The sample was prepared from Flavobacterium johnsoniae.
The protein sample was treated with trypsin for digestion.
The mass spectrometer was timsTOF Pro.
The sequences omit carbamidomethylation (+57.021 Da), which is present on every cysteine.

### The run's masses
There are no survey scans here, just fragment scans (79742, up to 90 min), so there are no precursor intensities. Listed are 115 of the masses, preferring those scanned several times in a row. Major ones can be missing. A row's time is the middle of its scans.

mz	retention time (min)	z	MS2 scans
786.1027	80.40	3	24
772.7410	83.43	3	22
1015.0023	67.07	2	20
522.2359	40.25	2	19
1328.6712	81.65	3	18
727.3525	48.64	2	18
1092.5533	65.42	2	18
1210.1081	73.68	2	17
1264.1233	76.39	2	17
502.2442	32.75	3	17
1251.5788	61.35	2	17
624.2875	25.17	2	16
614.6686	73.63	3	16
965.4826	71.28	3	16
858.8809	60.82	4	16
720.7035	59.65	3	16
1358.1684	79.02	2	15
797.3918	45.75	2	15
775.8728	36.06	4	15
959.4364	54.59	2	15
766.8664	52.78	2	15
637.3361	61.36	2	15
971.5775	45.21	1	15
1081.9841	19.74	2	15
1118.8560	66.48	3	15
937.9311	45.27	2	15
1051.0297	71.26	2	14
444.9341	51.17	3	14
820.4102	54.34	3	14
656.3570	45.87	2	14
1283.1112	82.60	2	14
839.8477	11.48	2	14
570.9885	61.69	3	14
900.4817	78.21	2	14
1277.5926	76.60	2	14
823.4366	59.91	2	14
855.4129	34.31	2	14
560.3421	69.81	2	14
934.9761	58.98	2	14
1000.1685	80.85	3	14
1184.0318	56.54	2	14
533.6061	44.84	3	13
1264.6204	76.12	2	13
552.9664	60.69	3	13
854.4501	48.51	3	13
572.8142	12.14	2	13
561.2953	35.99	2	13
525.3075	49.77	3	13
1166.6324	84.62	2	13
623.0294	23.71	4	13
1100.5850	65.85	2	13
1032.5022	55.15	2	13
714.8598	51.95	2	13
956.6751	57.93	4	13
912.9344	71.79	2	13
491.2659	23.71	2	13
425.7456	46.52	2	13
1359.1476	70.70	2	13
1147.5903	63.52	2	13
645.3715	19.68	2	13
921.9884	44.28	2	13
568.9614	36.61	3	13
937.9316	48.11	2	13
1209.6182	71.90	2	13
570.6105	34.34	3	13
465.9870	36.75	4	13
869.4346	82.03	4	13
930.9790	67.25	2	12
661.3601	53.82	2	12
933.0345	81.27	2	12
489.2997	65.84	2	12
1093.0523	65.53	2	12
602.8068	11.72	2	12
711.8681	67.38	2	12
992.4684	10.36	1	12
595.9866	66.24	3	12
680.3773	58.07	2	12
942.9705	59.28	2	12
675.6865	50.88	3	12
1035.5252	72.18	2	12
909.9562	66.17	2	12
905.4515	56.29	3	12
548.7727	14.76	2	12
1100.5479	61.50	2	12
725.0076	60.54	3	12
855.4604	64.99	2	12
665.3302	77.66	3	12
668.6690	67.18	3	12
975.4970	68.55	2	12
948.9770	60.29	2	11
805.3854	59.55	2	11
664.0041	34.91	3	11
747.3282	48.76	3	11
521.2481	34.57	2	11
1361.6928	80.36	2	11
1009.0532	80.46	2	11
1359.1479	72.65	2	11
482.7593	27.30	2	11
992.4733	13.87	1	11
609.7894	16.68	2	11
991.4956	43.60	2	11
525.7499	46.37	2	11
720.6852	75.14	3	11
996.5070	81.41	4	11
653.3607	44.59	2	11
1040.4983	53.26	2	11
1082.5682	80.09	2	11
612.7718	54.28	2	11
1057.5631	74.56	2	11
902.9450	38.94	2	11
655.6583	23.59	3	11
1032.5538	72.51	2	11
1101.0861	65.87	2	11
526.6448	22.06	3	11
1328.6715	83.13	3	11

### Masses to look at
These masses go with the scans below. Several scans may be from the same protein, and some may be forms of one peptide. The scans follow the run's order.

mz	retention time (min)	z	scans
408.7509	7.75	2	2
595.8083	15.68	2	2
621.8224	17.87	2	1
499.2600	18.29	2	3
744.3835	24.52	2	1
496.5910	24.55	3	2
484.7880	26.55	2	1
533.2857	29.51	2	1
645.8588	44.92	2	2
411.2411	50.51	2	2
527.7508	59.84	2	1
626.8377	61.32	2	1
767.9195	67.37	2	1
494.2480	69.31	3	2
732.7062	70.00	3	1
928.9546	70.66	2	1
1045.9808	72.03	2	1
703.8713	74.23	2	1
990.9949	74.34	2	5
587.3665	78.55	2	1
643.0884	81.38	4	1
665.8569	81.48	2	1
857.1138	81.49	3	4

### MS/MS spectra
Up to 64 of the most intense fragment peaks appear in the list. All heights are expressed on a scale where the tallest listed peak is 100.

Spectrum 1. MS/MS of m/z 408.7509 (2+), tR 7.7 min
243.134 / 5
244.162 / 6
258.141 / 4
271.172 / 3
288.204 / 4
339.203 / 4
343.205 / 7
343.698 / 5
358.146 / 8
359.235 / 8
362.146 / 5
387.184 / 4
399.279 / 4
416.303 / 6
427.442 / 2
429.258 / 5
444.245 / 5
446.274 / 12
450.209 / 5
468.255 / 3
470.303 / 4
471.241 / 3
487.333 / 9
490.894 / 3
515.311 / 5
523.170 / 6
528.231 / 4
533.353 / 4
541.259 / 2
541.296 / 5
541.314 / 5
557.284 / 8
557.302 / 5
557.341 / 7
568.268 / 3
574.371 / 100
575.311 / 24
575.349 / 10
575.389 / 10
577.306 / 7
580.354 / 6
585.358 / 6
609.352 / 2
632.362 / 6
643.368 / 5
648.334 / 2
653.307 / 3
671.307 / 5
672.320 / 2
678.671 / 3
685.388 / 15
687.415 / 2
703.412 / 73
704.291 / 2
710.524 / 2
Identified fragments: 416.30 y3 +LRK, 487.33 y4 +A, 574.37 y5 +S, 703.41 y6 +E, 243.13 b2 +IE, 470.30 y4-17, 557.34 y5-17, 685.39 y6-18, 343.21 y6-18^2, 343.70 y6-17^2
Ranking: {"IESALRK": "30%", "IESAKIR": "25%"}
Another sequence also explains some of the peaks.

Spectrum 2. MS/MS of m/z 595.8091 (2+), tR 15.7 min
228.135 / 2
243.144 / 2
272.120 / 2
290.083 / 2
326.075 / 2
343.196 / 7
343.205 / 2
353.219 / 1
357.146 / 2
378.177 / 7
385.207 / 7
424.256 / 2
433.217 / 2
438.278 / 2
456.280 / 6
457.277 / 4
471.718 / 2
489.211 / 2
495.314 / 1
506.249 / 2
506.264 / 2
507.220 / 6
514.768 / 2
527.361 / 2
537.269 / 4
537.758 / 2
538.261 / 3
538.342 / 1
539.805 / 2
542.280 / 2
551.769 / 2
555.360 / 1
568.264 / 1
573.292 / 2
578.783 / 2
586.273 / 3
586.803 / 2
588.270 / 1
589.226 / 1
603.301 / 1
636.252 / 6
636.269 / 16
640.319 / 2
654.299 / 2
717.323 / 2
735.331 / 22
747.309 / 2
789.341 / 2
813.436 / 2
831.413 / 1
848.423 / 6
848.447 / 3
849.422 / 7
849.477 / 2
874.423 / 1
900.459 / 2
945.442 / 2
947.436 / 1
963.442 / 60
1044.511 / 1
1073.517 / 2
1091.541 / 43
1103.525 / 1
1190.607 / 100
Identified fragments: 378.18 y3 +CAK, 507.22 y4 +E, 636.27 y5 +E, 735.33 y6 +V, 848.42 y7 +L, 963.44 y8 +D, 1091.54 y9 +K, 343.20 b3 +VKD, 456.28 b4 +L, 555.36 b5 +V, 813.44 b7 +EE, 1044.51 b9 +CA, 489.21 y4-18, 717.32 y6-18, 945.44 y8-18, 1073.52 y9-18, 537.27 y9-18^2, 537.76 y9-17^2, 438.28 b4-18, 586.80 precursor-18^2, 1190.61 precursor
Ranking: {"VKDLVEECAK": "99%"}
Source protein: Pyruvate dehydrogenase E1 component subunit alpha (pdhA, A0A1M5GET3)

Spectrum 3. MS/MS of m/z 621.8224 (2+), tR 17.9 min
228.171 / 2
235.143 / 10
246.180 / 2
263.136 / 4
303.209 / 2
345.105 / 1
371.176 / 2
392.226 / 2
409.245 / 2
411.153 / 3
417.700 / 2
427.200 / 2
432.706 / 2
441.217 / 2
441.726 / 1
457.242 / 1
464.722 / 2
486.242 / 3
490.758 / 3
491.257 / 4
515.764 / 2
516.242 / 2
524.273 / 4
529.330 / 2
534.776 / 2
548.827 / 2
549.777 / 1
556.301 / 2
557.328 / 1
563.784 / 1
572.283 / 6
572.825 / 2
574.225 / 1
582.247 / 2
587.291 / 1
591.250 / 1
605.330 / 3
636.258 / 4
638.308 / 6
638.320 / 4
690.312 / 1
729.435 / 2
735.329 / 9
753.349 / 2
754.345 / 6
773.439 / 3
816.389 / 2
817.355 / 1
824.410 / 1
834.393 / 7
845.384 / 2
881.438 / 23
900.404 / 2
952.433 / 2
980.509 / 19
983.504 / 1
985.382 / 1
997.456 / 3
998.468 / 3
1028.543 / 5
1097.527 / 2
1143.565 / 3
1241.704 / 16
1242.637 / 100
Identified fragments: 246.18 y2 +VK, 409.25 y3 +Y, 524.27 y4 +D, 638.32 y5 +N, 753.35 y6 +D, 881.44 y7 +K, 441.22 y7^2, 980.51 y8 +V, 490.76 y8^2, 1143.57 y9 +Y, 572.28 y9^2, 263.14 b2 +VY, 605.33 b5 +VKD, 834.39 b7 +ND, 417.70 b7^2, 997.46 b8 +Y, 228.17 y2-18, 735.33 y6-18, 432.71 y7-17^2, 563.78 y9-17^2, 816.39 b7-18, 235.14 a2, 1242.64 precursor, 345.11 internal DND, 457.24 internal VKDN, 491.26 y8^2 iso1, 998.47 b8 iso1
Ranking: {"VYVKDNDYVK": "99%"}
Source protein: Membrane fusion protein, multidrug efflux system (SAMN05444388_102477, A0A1M5JDU9)

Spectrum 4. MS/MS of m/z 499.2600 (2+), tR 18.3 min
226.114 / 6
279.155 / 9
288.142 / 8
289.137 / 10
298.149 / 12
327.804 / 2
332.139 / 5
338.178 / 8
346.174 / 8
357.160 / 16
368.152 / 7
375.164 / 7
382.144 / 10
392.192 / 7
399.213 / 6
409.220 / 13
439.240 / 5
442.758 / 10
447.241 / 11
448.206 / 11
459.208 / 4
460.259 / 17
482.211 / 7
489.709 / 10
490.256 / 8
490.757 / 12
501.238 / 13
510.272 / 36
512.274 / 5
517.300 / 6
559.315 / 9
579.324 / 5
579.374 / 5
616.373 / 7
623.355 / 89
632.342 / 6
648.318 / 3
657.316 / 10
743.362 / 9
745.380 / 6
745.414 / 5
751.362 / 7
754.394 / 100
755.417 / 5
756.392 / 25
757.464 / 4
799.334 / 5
Identified fragments: 338.18 y2 +YR, 409.22 y3 +A, 510.27 y4 +T, 623.36 y5 +I, 754.39 y6 +M, 375.16 b3 +DKM, 392.19 y3-17, 226.11 b2-18, 357.16 b3-18, 490.26 precursor-18^2
Ranking: {"DKMITAYR": "99%"}
Source protein: Pyruvate dehydrogenase E1 component subunit alpha (pdhA, A0A1M5GET3)

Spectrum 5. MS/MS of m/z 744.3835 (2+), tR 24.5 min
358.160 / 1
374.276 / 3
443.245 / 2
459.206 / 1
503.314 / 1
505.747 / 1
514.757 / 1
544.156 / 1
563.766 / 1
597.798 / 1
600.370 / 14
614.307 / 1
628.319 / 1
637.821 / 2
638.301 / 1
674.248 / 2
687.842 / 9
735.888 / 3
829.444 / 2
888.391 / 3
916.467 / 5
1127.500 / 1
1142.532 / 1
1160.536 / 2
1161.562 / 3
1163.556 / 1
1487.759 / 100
Identified fragments: 374.28 y3 +KVK, 503.31 y4 +E, 600.37 y5 +P, 829.44 y7 +ND, 916.47 y8 +S, 1160.54 y10 +DE, 687.84 y12^2 +TI, 443.25 b4, 888.39 b8, 514.76 y9-17^2, 1142.53 y10-18, 628.32 y11-18^2, 1487.76 precursor, 358.16 internal IDE, 459.21 internal TIDE
Ranking: {"ITIDESNDPEKVK": "99%"}
Source protein: Membrane fusion protein, multidrug efflux system (SAMN05444388_102477, A0A1M5JDU9)

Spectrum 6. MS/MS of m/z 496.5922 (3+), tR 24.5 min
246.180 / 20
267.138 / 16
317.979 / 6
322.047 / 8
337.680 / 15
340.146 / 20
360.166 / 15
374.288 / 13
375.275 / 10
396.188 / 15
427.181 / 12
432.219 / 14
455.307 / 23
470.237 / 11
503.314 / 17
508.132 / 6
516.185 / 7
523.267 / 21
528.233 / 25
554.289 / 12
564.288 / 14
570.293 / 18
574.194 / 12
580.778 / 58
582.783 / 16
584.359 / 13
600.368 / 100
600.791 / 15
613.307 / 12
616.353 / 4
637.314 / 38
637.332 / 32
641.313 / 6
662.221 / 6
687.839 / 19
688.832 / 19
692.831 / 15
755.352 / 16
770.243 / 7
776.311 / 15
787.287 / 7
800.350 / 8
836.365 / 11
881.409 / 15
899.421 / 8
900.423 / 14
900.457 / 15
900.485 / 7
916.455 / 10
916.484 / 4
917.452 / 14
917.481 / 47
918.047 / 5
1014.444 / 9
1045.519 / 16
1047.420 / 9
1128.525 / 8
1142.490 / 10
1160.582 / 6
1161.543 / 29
Same neutral mass as scan 5, in a different charge state and at about the same time. Shared peaks include scan 5's y4, y5, y8 and y12^2.
Identified fragments: 246.18 y2 +VK, 503.31 y4 +EK, 600.37 y5 +P, 916.48 y8 +SND, 1045.52 y9 +E, 523.27 y9^2, 580.78 y10^2 +D, 637.31 y11^2 +I, 687.84 y12^2 +T, 554.29 b5-18, 641.31 b6-18, 755.35 b7-18
Ranking: {"ITIDESNDPEKVK": "99%"}
Source protein: Membrane fusion protein, multidrug efflux system (SAMN05444388_102477, A0A1M5JDU9)

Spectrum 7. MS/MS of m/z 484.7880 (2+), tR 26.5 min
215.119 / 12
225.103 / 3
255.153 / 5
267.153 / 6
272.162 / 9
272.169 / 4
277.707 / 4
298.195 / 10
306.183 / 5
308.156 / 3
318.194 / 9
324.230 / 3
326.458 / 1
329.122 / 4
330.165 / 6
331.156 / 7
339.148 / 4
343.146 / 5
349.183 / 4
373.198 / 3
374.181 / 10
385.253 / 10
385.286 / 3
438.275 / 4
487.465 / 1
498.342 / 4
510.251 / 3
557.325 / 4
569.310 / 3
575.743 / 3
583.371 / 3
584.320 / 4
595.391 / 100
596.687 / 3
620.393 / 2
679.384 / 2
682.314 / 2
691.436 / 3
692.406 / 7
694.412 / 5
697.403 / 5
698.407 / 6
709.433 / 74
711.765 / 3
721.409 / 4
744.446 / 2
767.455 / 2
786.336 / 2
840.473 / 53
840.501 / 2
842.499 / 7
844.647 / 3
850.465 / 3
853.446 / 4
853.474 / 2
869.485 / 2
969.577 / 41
Identified fragments: 272.17 y2 +PR, 385.25 y3 +I, 498.34 y4 +I, 595.39 y5 +P, 298.20 y5^2, 709.43 y6 +N, 840.47 y7 +M, 374.18 b3 +KMN, 584.32 b5 +PI, 697.40 b6 +I, 692.41 y6-17, 679.38 b6-18
Ranking: {"KMNPIIPR": "99%"}
Source protein: Membrane fusion protein, multidrug efflux system (SAMN05444388_102477, A0A1M5JDU9)

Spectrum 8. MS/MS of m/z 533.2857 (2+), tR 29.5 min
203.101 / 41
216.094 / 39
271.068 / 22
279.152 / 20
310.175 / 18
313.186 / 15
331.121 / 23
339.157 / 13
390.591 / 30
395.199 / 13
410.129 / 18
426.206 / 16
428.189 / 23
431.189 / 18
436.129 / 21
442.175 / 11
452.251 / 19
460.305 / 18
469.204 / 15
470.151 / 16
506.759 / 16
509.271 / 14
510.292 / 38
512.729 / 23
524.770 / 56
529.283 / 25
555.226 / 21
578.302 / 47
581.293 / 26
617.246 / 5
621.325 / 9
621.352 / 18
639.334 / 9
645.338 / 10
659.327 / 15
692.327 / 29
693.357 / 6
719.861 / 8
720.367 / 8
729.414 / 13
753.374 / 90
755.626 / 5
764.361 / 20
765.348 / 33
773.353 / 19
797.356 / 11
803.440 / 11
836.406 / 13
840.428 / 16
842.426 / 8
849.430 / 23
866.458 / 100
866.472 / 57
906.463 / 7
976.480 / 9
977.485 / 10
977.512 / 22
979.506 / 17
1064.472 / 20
Identified fragments: 310.18 y2 +YK, 510.29 y4 +SL, 639.33 y5 +E, 753.37 y6 +N, 866.46 y7 +L, 313.19 b3 +AQL, 621.33 y5-18, 849.43 y7-17, 977.49 y8-17, 524.77 precursor-17^2, 331.12 internal NES
Ranking: {"AQLNESLYK": "99%"}
Source protein: Lipoprotein-releasing system permease protein (SAMN05444388_101876, A0A1M5HIH5)

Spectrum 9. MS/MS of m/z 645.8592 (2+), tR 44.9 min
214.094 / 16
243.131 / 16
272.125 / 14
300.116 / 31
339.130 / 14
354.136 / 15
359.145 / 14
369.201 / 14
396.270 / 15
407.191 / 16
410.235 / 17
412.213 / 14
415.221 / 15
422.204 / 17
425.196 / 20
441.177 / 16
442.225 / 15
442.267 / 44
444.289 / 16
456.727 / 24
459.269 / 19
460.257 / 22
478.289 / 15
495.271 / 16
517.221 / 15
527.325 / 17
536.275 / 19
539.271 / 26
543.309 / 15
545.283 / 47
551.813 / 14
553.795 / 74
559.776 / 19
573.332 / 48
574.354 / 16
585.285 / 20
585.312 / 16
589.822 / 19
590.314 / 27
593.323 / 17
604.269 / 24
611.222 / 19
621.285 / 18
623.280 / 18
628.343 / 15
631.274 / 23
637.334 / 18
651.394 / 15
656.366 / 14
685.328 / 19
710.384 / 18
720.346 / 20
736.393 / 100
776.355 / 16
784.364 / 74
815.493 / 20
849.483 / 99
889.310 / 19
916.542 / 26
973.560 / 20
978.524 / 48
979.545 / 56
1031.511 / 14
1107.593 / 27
Identified fragments: 573.33 y5, 736.39 y6 +Y, 849.48 y7 +L, 978.52 y8 +E, 553.80 y9^2 +Q, 442.23 b4, 1031.51 b9, 442.27 y4-17, 545.28 y9-17^2, 425.20 b4-17, 637.33 precursor-17^2
Ranking: {"IAQELYNQALK": "99%"}
Source protein: Spermine/spermidine N-acetyltransferase (Fjoh_3300, A5FEQ7)

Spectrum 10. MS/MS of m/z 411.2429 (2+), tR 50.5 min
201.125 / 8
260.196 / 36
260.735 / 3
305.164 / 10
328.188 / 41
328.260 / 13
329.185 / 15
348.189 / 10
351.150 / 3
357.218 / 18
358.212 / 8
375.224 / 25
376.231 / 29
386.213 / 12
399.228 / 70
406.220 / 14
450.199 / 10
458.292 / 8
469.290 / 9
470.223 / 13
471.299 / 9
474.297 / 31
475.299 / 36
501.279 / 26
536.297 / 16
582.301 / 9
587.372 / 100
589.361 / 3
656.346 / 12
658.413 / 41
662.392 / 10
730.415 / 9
Identified fragments: 260.20 y2 +LK, 375.22 y3 +D, 474.30 y4 +V, 587.37 y5 +L, 658.41 y6 +A, 348.19 b3 +YAL, 357.22 y3-18, 328.19 internal LVD
Ranking: {"YALVDLK": "99%"}
Source protein: Hypothetical lipoprotein (Fjoh_3180, A5FF18)

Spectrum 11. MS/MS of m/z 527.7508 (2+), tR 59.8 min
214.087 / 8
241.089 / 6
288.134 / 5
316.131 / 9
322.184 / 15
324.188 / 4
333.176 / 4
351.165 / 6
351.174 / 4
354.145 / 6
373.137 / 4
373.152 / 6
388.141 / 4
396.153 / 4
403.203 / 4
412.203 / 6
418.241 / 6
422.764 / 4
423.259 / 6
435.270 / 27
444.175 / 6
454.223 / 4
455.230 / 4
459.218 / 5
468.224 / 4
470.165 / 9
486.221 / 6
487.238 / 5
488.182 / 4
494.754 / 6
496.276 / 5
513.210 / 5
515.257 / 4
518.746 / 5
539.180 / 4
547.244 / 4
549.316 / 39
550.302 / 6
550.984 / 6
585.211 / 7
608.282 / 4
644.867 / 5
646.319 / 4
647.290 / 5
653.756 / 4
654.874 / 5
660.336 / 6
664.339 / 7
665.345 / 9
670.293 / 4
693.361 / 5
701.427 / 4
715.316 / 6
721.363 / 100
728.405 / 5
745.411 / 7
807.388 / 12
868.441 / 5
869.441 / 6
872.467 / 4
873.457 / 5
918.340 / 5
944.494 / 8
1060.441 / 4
Identified fragments: 322.18 y2 +FR, 435.27 y3 +L, 549.32 y4 +N, 664.34 y5 +D, 721.36 y6 +G, 868.44 y7 +F, 418.24 y3-17, 646.32 y5-18, 454.22 y8-18^2, 316.13 b3-18, 373.15 b4-18, 488.18 b5-18, 715.32 b7-18, 518.75 precursor-18^2
Ranking: {"EGFGDNLFR": "99%"}
Source protein: 3-isopropylmalate dehydratase small subunit (SAMN05444388_101639, A0A1M5H022)

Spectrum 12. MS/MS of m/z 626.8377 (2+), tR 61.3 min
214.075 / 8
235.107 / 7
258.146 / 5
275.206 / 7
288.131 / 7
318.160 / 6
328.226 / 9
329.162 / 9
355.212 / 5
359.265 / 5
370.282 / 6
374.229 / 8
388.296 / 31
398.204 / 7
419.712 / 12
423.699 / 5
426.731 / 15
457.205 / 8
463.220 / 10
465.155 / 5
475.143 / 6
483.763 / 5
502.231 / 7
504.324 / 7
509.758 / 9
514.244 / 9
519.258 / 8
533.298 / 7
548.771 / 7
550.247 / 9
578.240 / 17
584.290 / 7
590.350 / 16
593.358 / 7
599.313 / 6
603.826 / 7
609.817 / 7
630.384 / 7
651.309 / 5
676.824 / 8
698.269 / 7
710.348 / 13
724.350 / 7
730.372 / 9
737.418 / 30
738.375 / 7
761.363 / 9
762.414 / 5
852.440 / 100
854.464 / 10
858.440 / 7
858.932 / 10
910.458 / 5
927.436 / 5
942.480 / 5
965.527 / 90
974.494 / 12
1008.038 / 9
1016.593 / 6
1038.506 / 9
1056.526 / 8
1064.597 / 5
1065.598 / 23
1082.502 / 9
Identified fragments: 275.21 y2 +KK, 388.30 y3 +L, 590.35 y5 +SD, 737.42 y6 +F, 852.44 y7 +D, 426.73 y7^2, 965.53 y8 +I, 1064.60 y9 +V, 370.28 y3-18, 463.22 internal IDFS
Ranking: {"GMVIDFSDLKK": "99%"}
Source protein: 6-carboxy-5,6,7,8-tetrahydropterin synthase (SAMN05444388_111117, A0A1M5TFQ4)

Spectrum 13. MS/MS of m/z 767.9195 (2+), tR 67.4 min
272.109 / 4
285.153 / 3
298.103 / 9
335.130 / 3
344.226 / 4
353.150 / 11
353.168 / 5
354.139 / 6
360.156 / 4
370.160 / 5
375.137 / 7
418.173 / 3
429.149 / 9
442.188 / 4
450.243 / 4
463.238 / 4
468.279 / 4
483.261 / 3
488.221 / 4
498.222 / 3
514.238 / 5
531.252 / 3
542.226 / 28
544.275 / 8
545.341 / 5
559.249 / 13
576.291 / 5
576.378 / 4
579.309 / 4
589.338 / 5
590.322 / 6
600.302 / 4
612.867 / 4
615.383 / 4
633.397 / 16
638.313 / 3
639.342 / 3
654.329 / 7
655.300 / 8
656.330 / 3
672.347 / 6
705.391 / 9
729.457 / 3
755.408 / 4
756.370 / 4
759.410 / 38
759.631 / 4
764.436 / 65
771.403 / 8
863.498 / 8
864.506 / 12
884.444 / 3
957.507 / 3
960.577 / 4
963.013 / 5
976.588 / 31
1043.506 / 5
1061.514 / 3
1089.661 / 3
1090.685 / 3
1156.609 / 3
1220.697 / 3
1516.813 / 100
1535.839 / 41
Identified fragments: 576.38 y5, 633.40 y6 +G, 764.44 y7 +M, 863.50 y8 +V, 976.59 y9 +L, 1089.66 y10 +L, 545.34 y10^2, 1220.70 y11 +M, 559.25 b5, 672.35 b6 +L, 771.40 b7 +V, 344.23 y3-18, 615.38 y6-18, 298.10 b3-17, 429.15 b4-17, 542.23 b5-17, 654.33 b6-18, 655.30 b6-17, 884.44 b8-18, 1043.51 b10-17, 759.41 precursor-17^2
Ranking: {"QADMLLVMGTISKK": "99%"}
Source protein: NADH-quinone oxidoreductase subunit B (nuoB, A5FKI9)

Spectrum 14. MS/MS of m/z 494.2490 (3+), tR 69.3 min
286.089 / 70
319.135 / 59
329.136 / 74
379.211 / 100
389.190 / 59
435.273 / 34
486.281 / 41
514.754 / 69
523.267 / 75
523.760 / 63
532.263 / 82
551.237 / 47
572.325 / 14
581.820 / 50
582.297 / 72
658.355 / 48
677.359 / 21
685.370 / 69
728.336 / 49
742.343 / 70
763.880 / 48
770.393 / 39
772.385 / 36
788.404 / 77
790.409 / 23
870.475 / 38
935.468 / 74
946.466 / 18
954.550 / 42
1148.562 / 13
Identified fragments: 435.27 y3 +IFR, 572.33 y4 +H, 788.40 y6 +DT, 935.47 y7 +F, 532.26 y8^2 +Q, 319.14 b3 +NGF, 770.39 y6-18, 523.27 y8-18^2, 523.76 y8-17^2
Ranking: {"NGFVQFDTHIFR": "99%"}
Source protein: Spermine/spermidine N-acetyltransferase (Fjoh_3300, A5FEQ7)

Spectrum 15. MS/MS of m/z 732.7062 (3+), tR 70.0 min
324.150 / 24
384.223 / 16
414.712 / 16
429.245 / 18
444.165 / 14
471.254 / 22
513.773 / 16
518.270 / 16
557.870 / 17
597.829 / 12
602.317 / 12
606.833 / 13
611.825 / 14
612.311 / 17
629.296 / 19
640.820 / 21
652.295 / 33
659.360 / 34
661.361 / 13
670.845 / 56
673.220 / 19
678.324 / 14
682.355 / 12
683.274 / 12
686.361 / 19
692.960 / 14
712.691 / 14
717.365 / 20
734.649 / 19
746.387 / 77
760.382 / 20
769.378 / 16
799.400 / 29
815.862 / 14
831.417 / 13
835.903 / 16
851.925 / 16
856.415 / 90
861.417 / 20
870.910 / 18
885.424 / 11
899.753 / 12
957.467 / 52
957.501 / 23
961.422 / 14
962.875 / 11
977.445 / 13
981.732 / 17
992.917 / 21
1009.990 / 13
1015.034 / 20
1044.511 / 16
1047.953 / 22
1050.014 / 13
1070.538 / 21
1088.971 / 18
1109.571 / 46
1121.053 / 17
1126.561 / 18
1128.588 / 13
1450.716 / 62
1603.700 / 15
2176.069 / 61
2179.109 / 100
Identified fragments: 799.40 y7, 856.42 y8 +G, 957.47 y9 +T, 1070.54 y10 +L, 1450.72 y14, 769.38 y15^2 +S, 429.25 b4, 659.36 b6 +MV, 746.39 b7 +S, 1126.56 b11, 670.85 b13^2 +LT, 1109.57 y11-18, 760.38 y15-18^2
Ranking: {"SKVNMVSPPEGLTGEGFFATK": "90%"}
Source protein: NADH-quinone oxidoreductase subunit B (nuoB, A5FKI9)

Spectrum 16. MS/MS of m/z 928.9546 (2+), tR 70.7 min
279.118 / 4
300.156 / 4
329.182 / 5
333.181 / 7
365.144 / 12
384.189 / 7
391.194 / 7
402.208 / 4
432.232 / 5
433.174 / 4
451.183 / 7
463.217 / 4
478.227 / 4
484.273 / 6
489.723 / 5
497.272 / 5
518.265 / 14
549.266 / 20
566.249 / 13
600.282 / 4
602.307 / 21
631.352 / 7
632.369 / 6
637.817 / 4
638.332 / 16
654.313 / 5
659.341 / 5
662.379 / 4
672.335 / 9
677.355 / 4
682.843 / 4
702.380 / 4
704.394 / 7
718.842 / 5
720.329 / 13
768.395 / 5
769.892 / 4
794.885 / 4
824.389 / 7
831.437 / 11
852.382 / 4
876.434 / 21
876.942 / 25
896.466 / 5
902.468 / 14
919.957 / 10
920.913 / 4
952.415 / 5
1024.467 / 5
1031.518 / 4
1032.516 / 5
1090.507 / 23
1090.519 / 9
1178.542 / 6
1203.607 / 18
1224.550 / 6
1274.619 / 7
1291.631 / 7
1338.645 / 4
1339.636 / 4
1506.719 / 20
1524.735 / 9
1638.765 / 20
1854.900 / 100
Identified fragments: 333.18 y3 +NIS, 654.31 y6 +ASY, 720.33 b6, 1090.52 b9 +QEL, 1203.61 b10 +L, 602.31 b10^2, 1274.62 b11 +A, 637.82 b11^2, 1524.74 b13 +SY, 1638.77 b14 +N, 876.43 b15^2 +I, 478.23 y4-18, 566.25 y5-17, 672.34 b12-18^2, 1506.72 b13-18, 919.96 precursor-18^2, 365.14 internal SYN, 876.94 b15^2 iso1
Ranking: {"RSSPEYQELLASYNIS": "90%"}
Source protein: NADH-quinone oxidoreductase subunit B (nuoB, A5FKI9)
Another precursor seems to contribute: LADTYLM(+15.99)EAEALGGTGAR (2+), giving 300.16 b3, 631.35 y7, 677.36 b6, 824.39 b7, 831.44 y9, 902.47 y10, 1024.47 b9, 1031.52 y11, 1178.54 y12, 1224.55 b11, 1291.63 y13

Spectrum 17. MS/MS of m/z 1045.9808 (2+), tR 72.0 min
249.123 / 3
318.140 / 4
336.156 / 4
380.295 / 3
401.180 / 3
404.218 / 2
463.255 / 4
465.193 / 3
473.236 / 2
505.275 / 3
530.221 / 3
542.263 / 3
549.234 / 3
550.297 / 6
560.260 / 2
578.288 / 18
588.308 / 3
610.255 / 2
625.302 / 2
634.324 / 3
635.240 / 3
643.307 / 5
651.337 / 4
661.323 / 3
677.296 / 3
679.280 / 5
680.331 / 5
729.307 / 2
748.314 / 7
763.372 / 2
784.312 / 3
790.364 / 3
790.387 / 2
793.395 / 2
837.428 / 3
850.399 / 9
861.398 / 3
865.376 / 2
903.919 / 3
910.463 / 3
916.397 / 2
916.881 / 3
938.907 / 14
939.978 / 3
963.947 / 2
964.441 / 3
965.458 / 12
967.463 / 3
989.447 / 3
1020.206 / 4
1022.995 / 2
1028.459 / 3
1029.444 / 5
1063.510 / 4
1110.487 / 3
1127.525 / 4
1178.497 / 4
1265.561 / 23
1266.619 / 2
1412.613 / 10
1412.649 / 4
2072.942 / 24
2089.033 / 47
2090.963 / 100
Identified fragments: 505.28 y4, 634.32 y5 +E, 763.37 y6 +E, 850.40 y7 +S, 964.44 y8 +N, 1063.51 y9 +V, 1265.56 y11 +SD, 1412.65 y12 +F, 865.38 y15^2 +SET, 938.91 y16^2 +F, 989.45 y17^2 +T, 578.29 b5, 1028.46 b9, 1127.53 b10 +V, 661.32 b6-18, 2090.96 precursor, 336.16 internal TFS
Ranking: {"ITFSETFSDVNSEENMIK": "99%"}
Source protein: Spermine/spermidine N-acetyltransferase (Fjoh_3300, A5FEQ7)

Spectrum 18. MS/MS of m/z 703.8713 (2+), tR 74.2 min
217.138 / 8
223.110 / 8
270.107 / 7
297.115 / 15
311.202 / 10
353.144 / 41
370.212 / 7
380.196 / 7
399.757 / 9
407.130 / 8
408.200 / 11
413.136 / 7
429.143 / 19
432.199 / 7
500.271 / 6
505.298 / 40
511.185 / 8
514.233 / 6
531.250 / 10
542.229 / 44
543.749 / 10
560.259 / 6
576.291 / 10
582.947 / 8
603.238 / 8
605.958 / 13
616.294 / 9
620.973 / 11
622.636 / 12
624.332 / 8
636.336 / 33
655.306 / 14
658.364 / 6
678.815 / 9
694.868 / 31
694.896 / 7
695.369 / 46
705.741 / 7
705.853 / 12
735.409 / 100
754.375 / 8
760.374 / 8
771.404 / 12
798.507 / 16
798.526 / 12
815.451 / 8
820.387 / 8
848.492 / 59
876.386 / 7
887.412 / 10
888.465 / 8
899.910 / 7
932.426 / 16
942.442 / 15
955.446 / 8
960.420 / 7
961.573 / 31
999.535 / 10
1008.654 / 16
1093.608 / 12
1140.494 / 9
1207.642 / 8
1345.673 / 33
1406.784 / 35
Compared with scan 13, the neutral mass is about 128.10 Da lighter. The peaks in common include scan 13's b7. Shifted by that mass: scan 13's y6 to 505.30 (y5 here), y7 to 636.34 (y6 here), y8 to 735.41 (y7 here), y9 to 848.49 (y8 here), y10 to 961.57 (y9 here).
Identified fragments: 505.30 y5, 636.34 y6 +M, 735.41 y7 +V, 848.49 y8 +L, 961.57 y9 +L, 1207.64 y11 +DM, 771.40 b7, 297.12 b3-18, 429.14 b4-17, 542.23 b5-17, 655.31 b6-17, 754.38 b7-17, 942.44 b9-17, 694.87 precursor-18^2, 695.37 precursor-17^2
Ranking: {"QADMLLVMGTISK": "99%"}
Source protein: NADH-quinone oxidoreductase subunit B (nuoB, A5FKI9)

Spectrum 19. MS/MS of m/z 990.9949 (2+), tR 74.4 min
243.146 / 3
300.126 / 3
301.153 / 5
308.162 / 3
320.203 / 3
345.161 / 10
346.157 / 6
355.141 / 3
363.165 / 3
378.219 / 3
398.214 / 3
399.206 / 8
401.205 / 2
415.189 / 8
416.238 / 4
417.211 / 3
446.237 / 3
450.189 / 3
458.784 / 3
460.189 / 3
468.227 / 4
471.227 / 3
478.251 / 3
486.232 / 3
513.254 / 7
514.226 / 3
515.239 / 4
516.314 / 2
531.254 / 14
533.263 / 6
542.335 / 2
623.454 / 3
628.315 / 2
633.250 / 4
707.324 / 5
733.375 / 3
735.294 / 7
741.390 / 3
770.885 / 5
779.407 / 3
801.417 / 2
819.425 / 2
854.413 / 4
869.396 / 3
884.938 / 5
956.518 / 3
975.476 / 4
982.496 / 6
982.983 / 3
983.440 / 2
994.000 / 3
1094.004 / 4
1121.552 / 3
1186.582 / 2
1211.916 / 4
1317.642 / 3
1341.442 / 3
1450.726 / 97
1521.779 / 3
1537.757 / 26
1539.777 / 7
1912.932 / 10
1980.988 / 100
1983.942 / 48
Identified fragments: 1450.73 y14, 1537.76 y15 +S, 345.16 b3 +VNM, 628.32 b6 +VSP, 854.41 b8 +PE, 513.25 b5-18, 1980.99 precursor, 401.21 internal EGLT
Ranking: {"VNMVSPPEGLTGEGFFATK": "90%"}
Source protein: NADH-quinone oxidoreductase subunit B (nuoB, A5FKI9)

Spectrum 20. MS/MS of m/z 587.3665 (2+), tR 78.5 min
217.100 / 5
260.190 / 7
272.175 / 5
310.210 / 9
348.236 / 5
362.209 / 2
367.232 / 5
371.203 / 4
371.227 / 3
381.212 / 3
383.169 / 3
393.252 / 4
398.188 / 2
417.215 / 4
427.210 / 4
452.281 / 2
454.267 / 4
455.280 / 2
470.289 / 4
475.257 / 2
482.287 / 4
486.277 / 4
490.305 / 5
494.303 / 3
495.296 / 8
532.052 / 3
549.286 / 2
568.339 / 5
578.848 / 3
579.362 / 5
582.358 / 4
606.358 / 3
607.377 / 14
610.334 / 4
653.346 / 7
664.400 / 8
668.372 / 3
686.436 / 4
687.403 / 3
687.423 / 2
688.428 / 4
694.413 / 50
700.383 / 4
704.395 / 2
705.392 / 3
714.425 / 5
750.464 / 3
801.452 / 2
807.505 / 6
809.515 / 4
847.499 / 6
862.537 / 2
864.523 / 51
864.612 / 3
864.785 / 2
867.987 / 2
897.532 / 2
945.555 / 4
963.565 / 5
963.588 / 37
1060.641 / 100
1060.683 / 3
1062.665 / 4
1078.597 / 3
Identified fragments: 494.30 y4, 607.38 y5 +L, 694.41 y6 +S, 807.51 y7 +I, 864.52 y8 +G, 963.59 y9 +V, 1060.64 y10 +P, 310.21 b3 +LPV, 367.23 b4 +G, 847.50 y8-17, 578.85 precursor-17^2, 371.23 internal GISL, 454.27 internal PVGIS
Ranking: {"LPVGISLFSLK": "99%"}
Source protein: 6-carboxy-5,6,7,8-tetrahydropterin synthase (SAMN05444388_111117, A0A1M5TFQ4)

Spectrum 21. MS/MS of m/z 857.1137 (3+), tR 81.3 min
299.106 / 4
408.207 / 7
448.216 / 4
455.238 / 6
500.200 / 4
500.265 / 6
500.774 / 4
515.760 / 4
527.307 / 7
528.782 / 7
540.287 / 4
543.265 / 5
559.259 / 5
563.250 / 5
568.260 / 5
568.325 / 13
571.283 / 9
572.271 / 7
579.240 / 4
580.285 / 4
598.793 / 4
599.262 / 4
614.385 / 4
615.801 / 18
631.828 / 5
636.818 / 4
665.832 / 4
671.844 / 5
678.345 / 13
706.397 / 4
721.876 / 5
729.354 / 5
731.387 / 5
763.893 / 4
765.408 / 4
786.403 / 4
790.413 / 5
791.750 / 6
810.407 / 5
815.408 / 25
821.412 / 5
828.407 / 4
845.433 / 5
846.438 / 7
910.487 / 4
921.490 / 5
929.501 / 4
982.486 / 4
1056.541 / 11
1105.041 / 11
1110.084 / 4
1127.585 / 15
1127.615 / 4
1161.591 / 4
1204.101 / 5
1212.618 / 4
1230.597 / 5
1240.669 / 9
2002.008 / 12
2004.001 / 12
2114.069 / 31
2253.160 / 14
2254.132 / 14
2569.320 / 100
Identified fragments: 678.35 y6, 815.41 y7 +H, 408.21 y7^2, 500.27 y9^2 +AL, 1056.54 y10 +G, 528.78 y10^2, 1127.59 y11 +A, 1240.67 y12 +L, 2002.01 y19, 455.24 b4, 568.33 b5 +L, 731.39 b6 +Y, 845.43 b7 +N, 515.76 b9^2 +GQ, 580.29 b10^2 +E, 1230.60 b11 +A, 615.80 b11^2, 721.88 b13^2 +VL, 821.41 b16^2 +AGA, 1105.04 b21^2, 1161.59 b22^2 +L, 910.49 y8-18, 828.41 b7-17, 571.28 b10-18^2, 2569.32 precursor, 448.22 internal LYNG
Ranking: {"GFLHLYNGQEAVLAGALHAMDLTK": "99%"}
Source protein: Pyruvate dehydrogenase E1 component subunit alpha (pdhA, A0A1M5GET3)

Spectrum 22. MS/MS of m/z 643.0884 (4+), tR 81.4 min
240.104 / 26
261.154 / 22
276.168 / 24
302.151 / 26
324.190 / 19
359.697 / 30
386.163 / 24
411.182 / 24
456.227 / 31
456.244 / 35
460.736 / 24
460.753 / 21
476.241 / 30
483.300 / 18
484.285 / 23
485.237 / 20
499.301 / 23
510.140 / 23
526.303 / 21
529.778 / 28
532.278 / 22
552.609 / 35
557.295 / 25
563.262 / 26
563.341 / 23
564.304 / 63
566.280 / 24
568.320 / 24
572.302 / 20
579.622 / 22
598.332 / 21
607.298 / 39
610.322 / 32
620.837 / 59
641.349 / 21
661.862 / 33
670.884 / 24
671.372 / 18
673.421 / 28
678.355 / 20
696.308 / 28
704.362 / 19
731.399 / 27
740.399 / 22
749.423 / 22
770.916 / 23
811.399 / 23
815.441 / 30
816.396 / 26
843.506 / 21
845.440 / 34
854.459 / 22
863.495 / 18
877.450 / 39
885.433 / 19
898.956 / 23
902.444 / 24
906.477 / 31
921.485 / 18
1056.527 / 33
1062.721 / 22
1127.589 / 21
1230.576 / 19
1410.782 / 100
The same neutral mass as scan 21, in a different charge state and at about the same time. Shared peaks include that scan's b5, b6, b7, b11, y6 and y11.
Identified fragments: 678.36 y6, 1127.59 y11, 564.30 y11^2, 620.84 y12^2 +L, 1410.78 y14 +AV, 568.32 b5, 731.40 b6 +Y, 845.44 b7 +N, 902.44 b8 +G, 1230.58 b11 +QEA, 456.24 y8-17^2, 661.86 y13-17^2, 885.43 b8-17
Ranking: {"GFLHLYNGQEAVLAGALHAMDLTK": "90%"}
Source protein: Pyruvate dehydrogenase E1 component subunit alpha (pdhA, A0A1M5GET3)

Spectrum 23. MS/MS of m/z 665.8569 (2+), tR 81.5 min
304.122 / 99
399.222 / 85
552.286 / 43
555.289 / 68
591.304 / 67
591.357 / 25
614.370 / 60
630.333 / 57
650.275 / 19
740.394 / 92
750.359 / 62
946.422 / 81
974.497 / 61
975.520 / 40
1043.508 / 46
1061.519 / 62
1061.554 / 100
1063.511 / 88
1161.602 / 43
Identified fragments: 740.39 y6, 974.50 y8 +SF, 1061.52 y9 +S, 630.33 y11^2 +VV, 591.30 b6, 1043.51 y9-18
Ranking: {"AVVSSFFADIFK": "90%"}
Source protein: 3-isopropylmalate dehydratase small subunit (SAMN05444388_101639, A0A1M5H022)

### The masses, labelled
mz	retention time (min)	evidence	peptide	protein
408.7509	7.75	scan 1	IESALRK (only a guess)	-
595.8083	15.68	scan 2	VKDLVEECAK	pdhA
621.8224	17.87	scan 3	VYVKDNDYVK	Membrane fusion protein, multidrug efflux system (A0A1M5JDU9)
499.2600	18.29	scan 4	DKMITAYR	pdhA
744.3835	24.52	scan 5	ITIDESNDPEKVK	Membrane fusion protein, multidrug efflux system (A0A1M5JDU9)
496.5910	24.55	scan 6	ITIDESNDPEKVK	Membrane fusion protein, multidrug efflux system (A0A1M5JDU9)
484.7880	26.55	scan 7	KMNPIIPR	Membrane fusion protein, multidrug efflux system (A0A1M5JDU9)
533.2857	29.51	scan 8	AQLNESLYK	Lipoprotein-releasing system permease protein (A0A1M5HIH5)
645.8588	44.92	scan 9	IAQELYNQALK	Spermine/spermidine N-acetyltransferase (A5FEQ7)
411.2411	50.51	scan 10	YALVDLK	Hypothetical lipoprotein (A5FF18)
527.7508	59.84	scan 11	EGFGDNLFR	3-isopropylmalate dehydratase small subunit (A0A1M5H022)
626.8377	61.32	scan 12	GMVIDFSDLKK	6-carboxy-5,6,7,8-tetrahydropterin synthase (A0A1M5TFQ4)
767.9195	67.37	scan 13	QADMLLVMGTISKK	nuoB
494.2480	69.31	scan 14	NGFVQFDTHIFR	Spermine/spermidine N-acetyltransferase (A5FEQ7)
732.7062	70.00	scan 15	SKVNMVSPPEGLTGEGFFATK	nuoB
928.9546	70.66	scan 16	RSSPEYQELLASYNIS	nuoB
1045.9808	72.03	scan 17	ITFSETFSDVNSEENMIK	Spermine/spermidine N-acetyltransferase (A5FEQ7)
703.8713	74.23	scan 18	QADMLLVMGTISK	nuoB
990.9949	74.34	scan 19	VNMVSPPEGLTGEGFFATK	nuoB
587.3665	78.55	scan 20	LPVGISLFSLK	6-carboxy-5,6,7,8-tetrahydropterin synthase (A0A1M5TFQ4)
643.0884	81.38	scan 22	GFLHLYNGQEAVLAGALHAMDLTK	pdhA
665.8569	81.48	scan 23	AVVSSFFADIFK	3-isopropylmalate dehydratase small subunit (A0A1M5H022)
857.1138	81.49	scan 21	GFLHLYNGQEAVLAGALHAMDLTK	pdhA

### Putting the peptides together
- Scans 2, 4, 21 and 22: 3 peptides of Pyruvate dehydrogenase E1 component subunit alpha (pdhA, A0A1M5GET3). These scans cover residues 37-68 and 293-302 of its 332 residues.
- Scans 3, 5, 6 and 7: 3 peptides of Membrane fusion protein, multidrug efflux system (SAMN05444388_102477, A0A1M5JDU9). These scans cover residues 46-53, 61-70 and 332-344 of its 359 residues.
- Scans 9, 14 and 17: 3 peptides of Spermine/spermidine N-acetyltransferase (Fjoh_3300, A5FEQ7). These scans cover residues 23-40, 108-118 and 146-157 of its 175 residues.
- Scans 11 and 23: 2 peptides of 3-isopropylmalate dehydratase small subunit (SAMN05444388_101639, A0A1M5H022). These scans cover residues 38-46 and 98-109 of its 198 residues.
- Scans 12 and 20: 2 peptides of 6-carboxy-5,6,7,8-tetrahydropterin synthase (SAMN05444388_111117, A0A1M5TFQ4). These scans cover residues 53-63 and 123-133 of its 150 residues.
- Scans 13, 15, 16, 18 and 19: 5 peptides of NADH-quinone oxidoreductase subunit B (nuoB, A5FKI9). These scans cover residues 4-24, 75-88 and 167-182 of its 182 residues.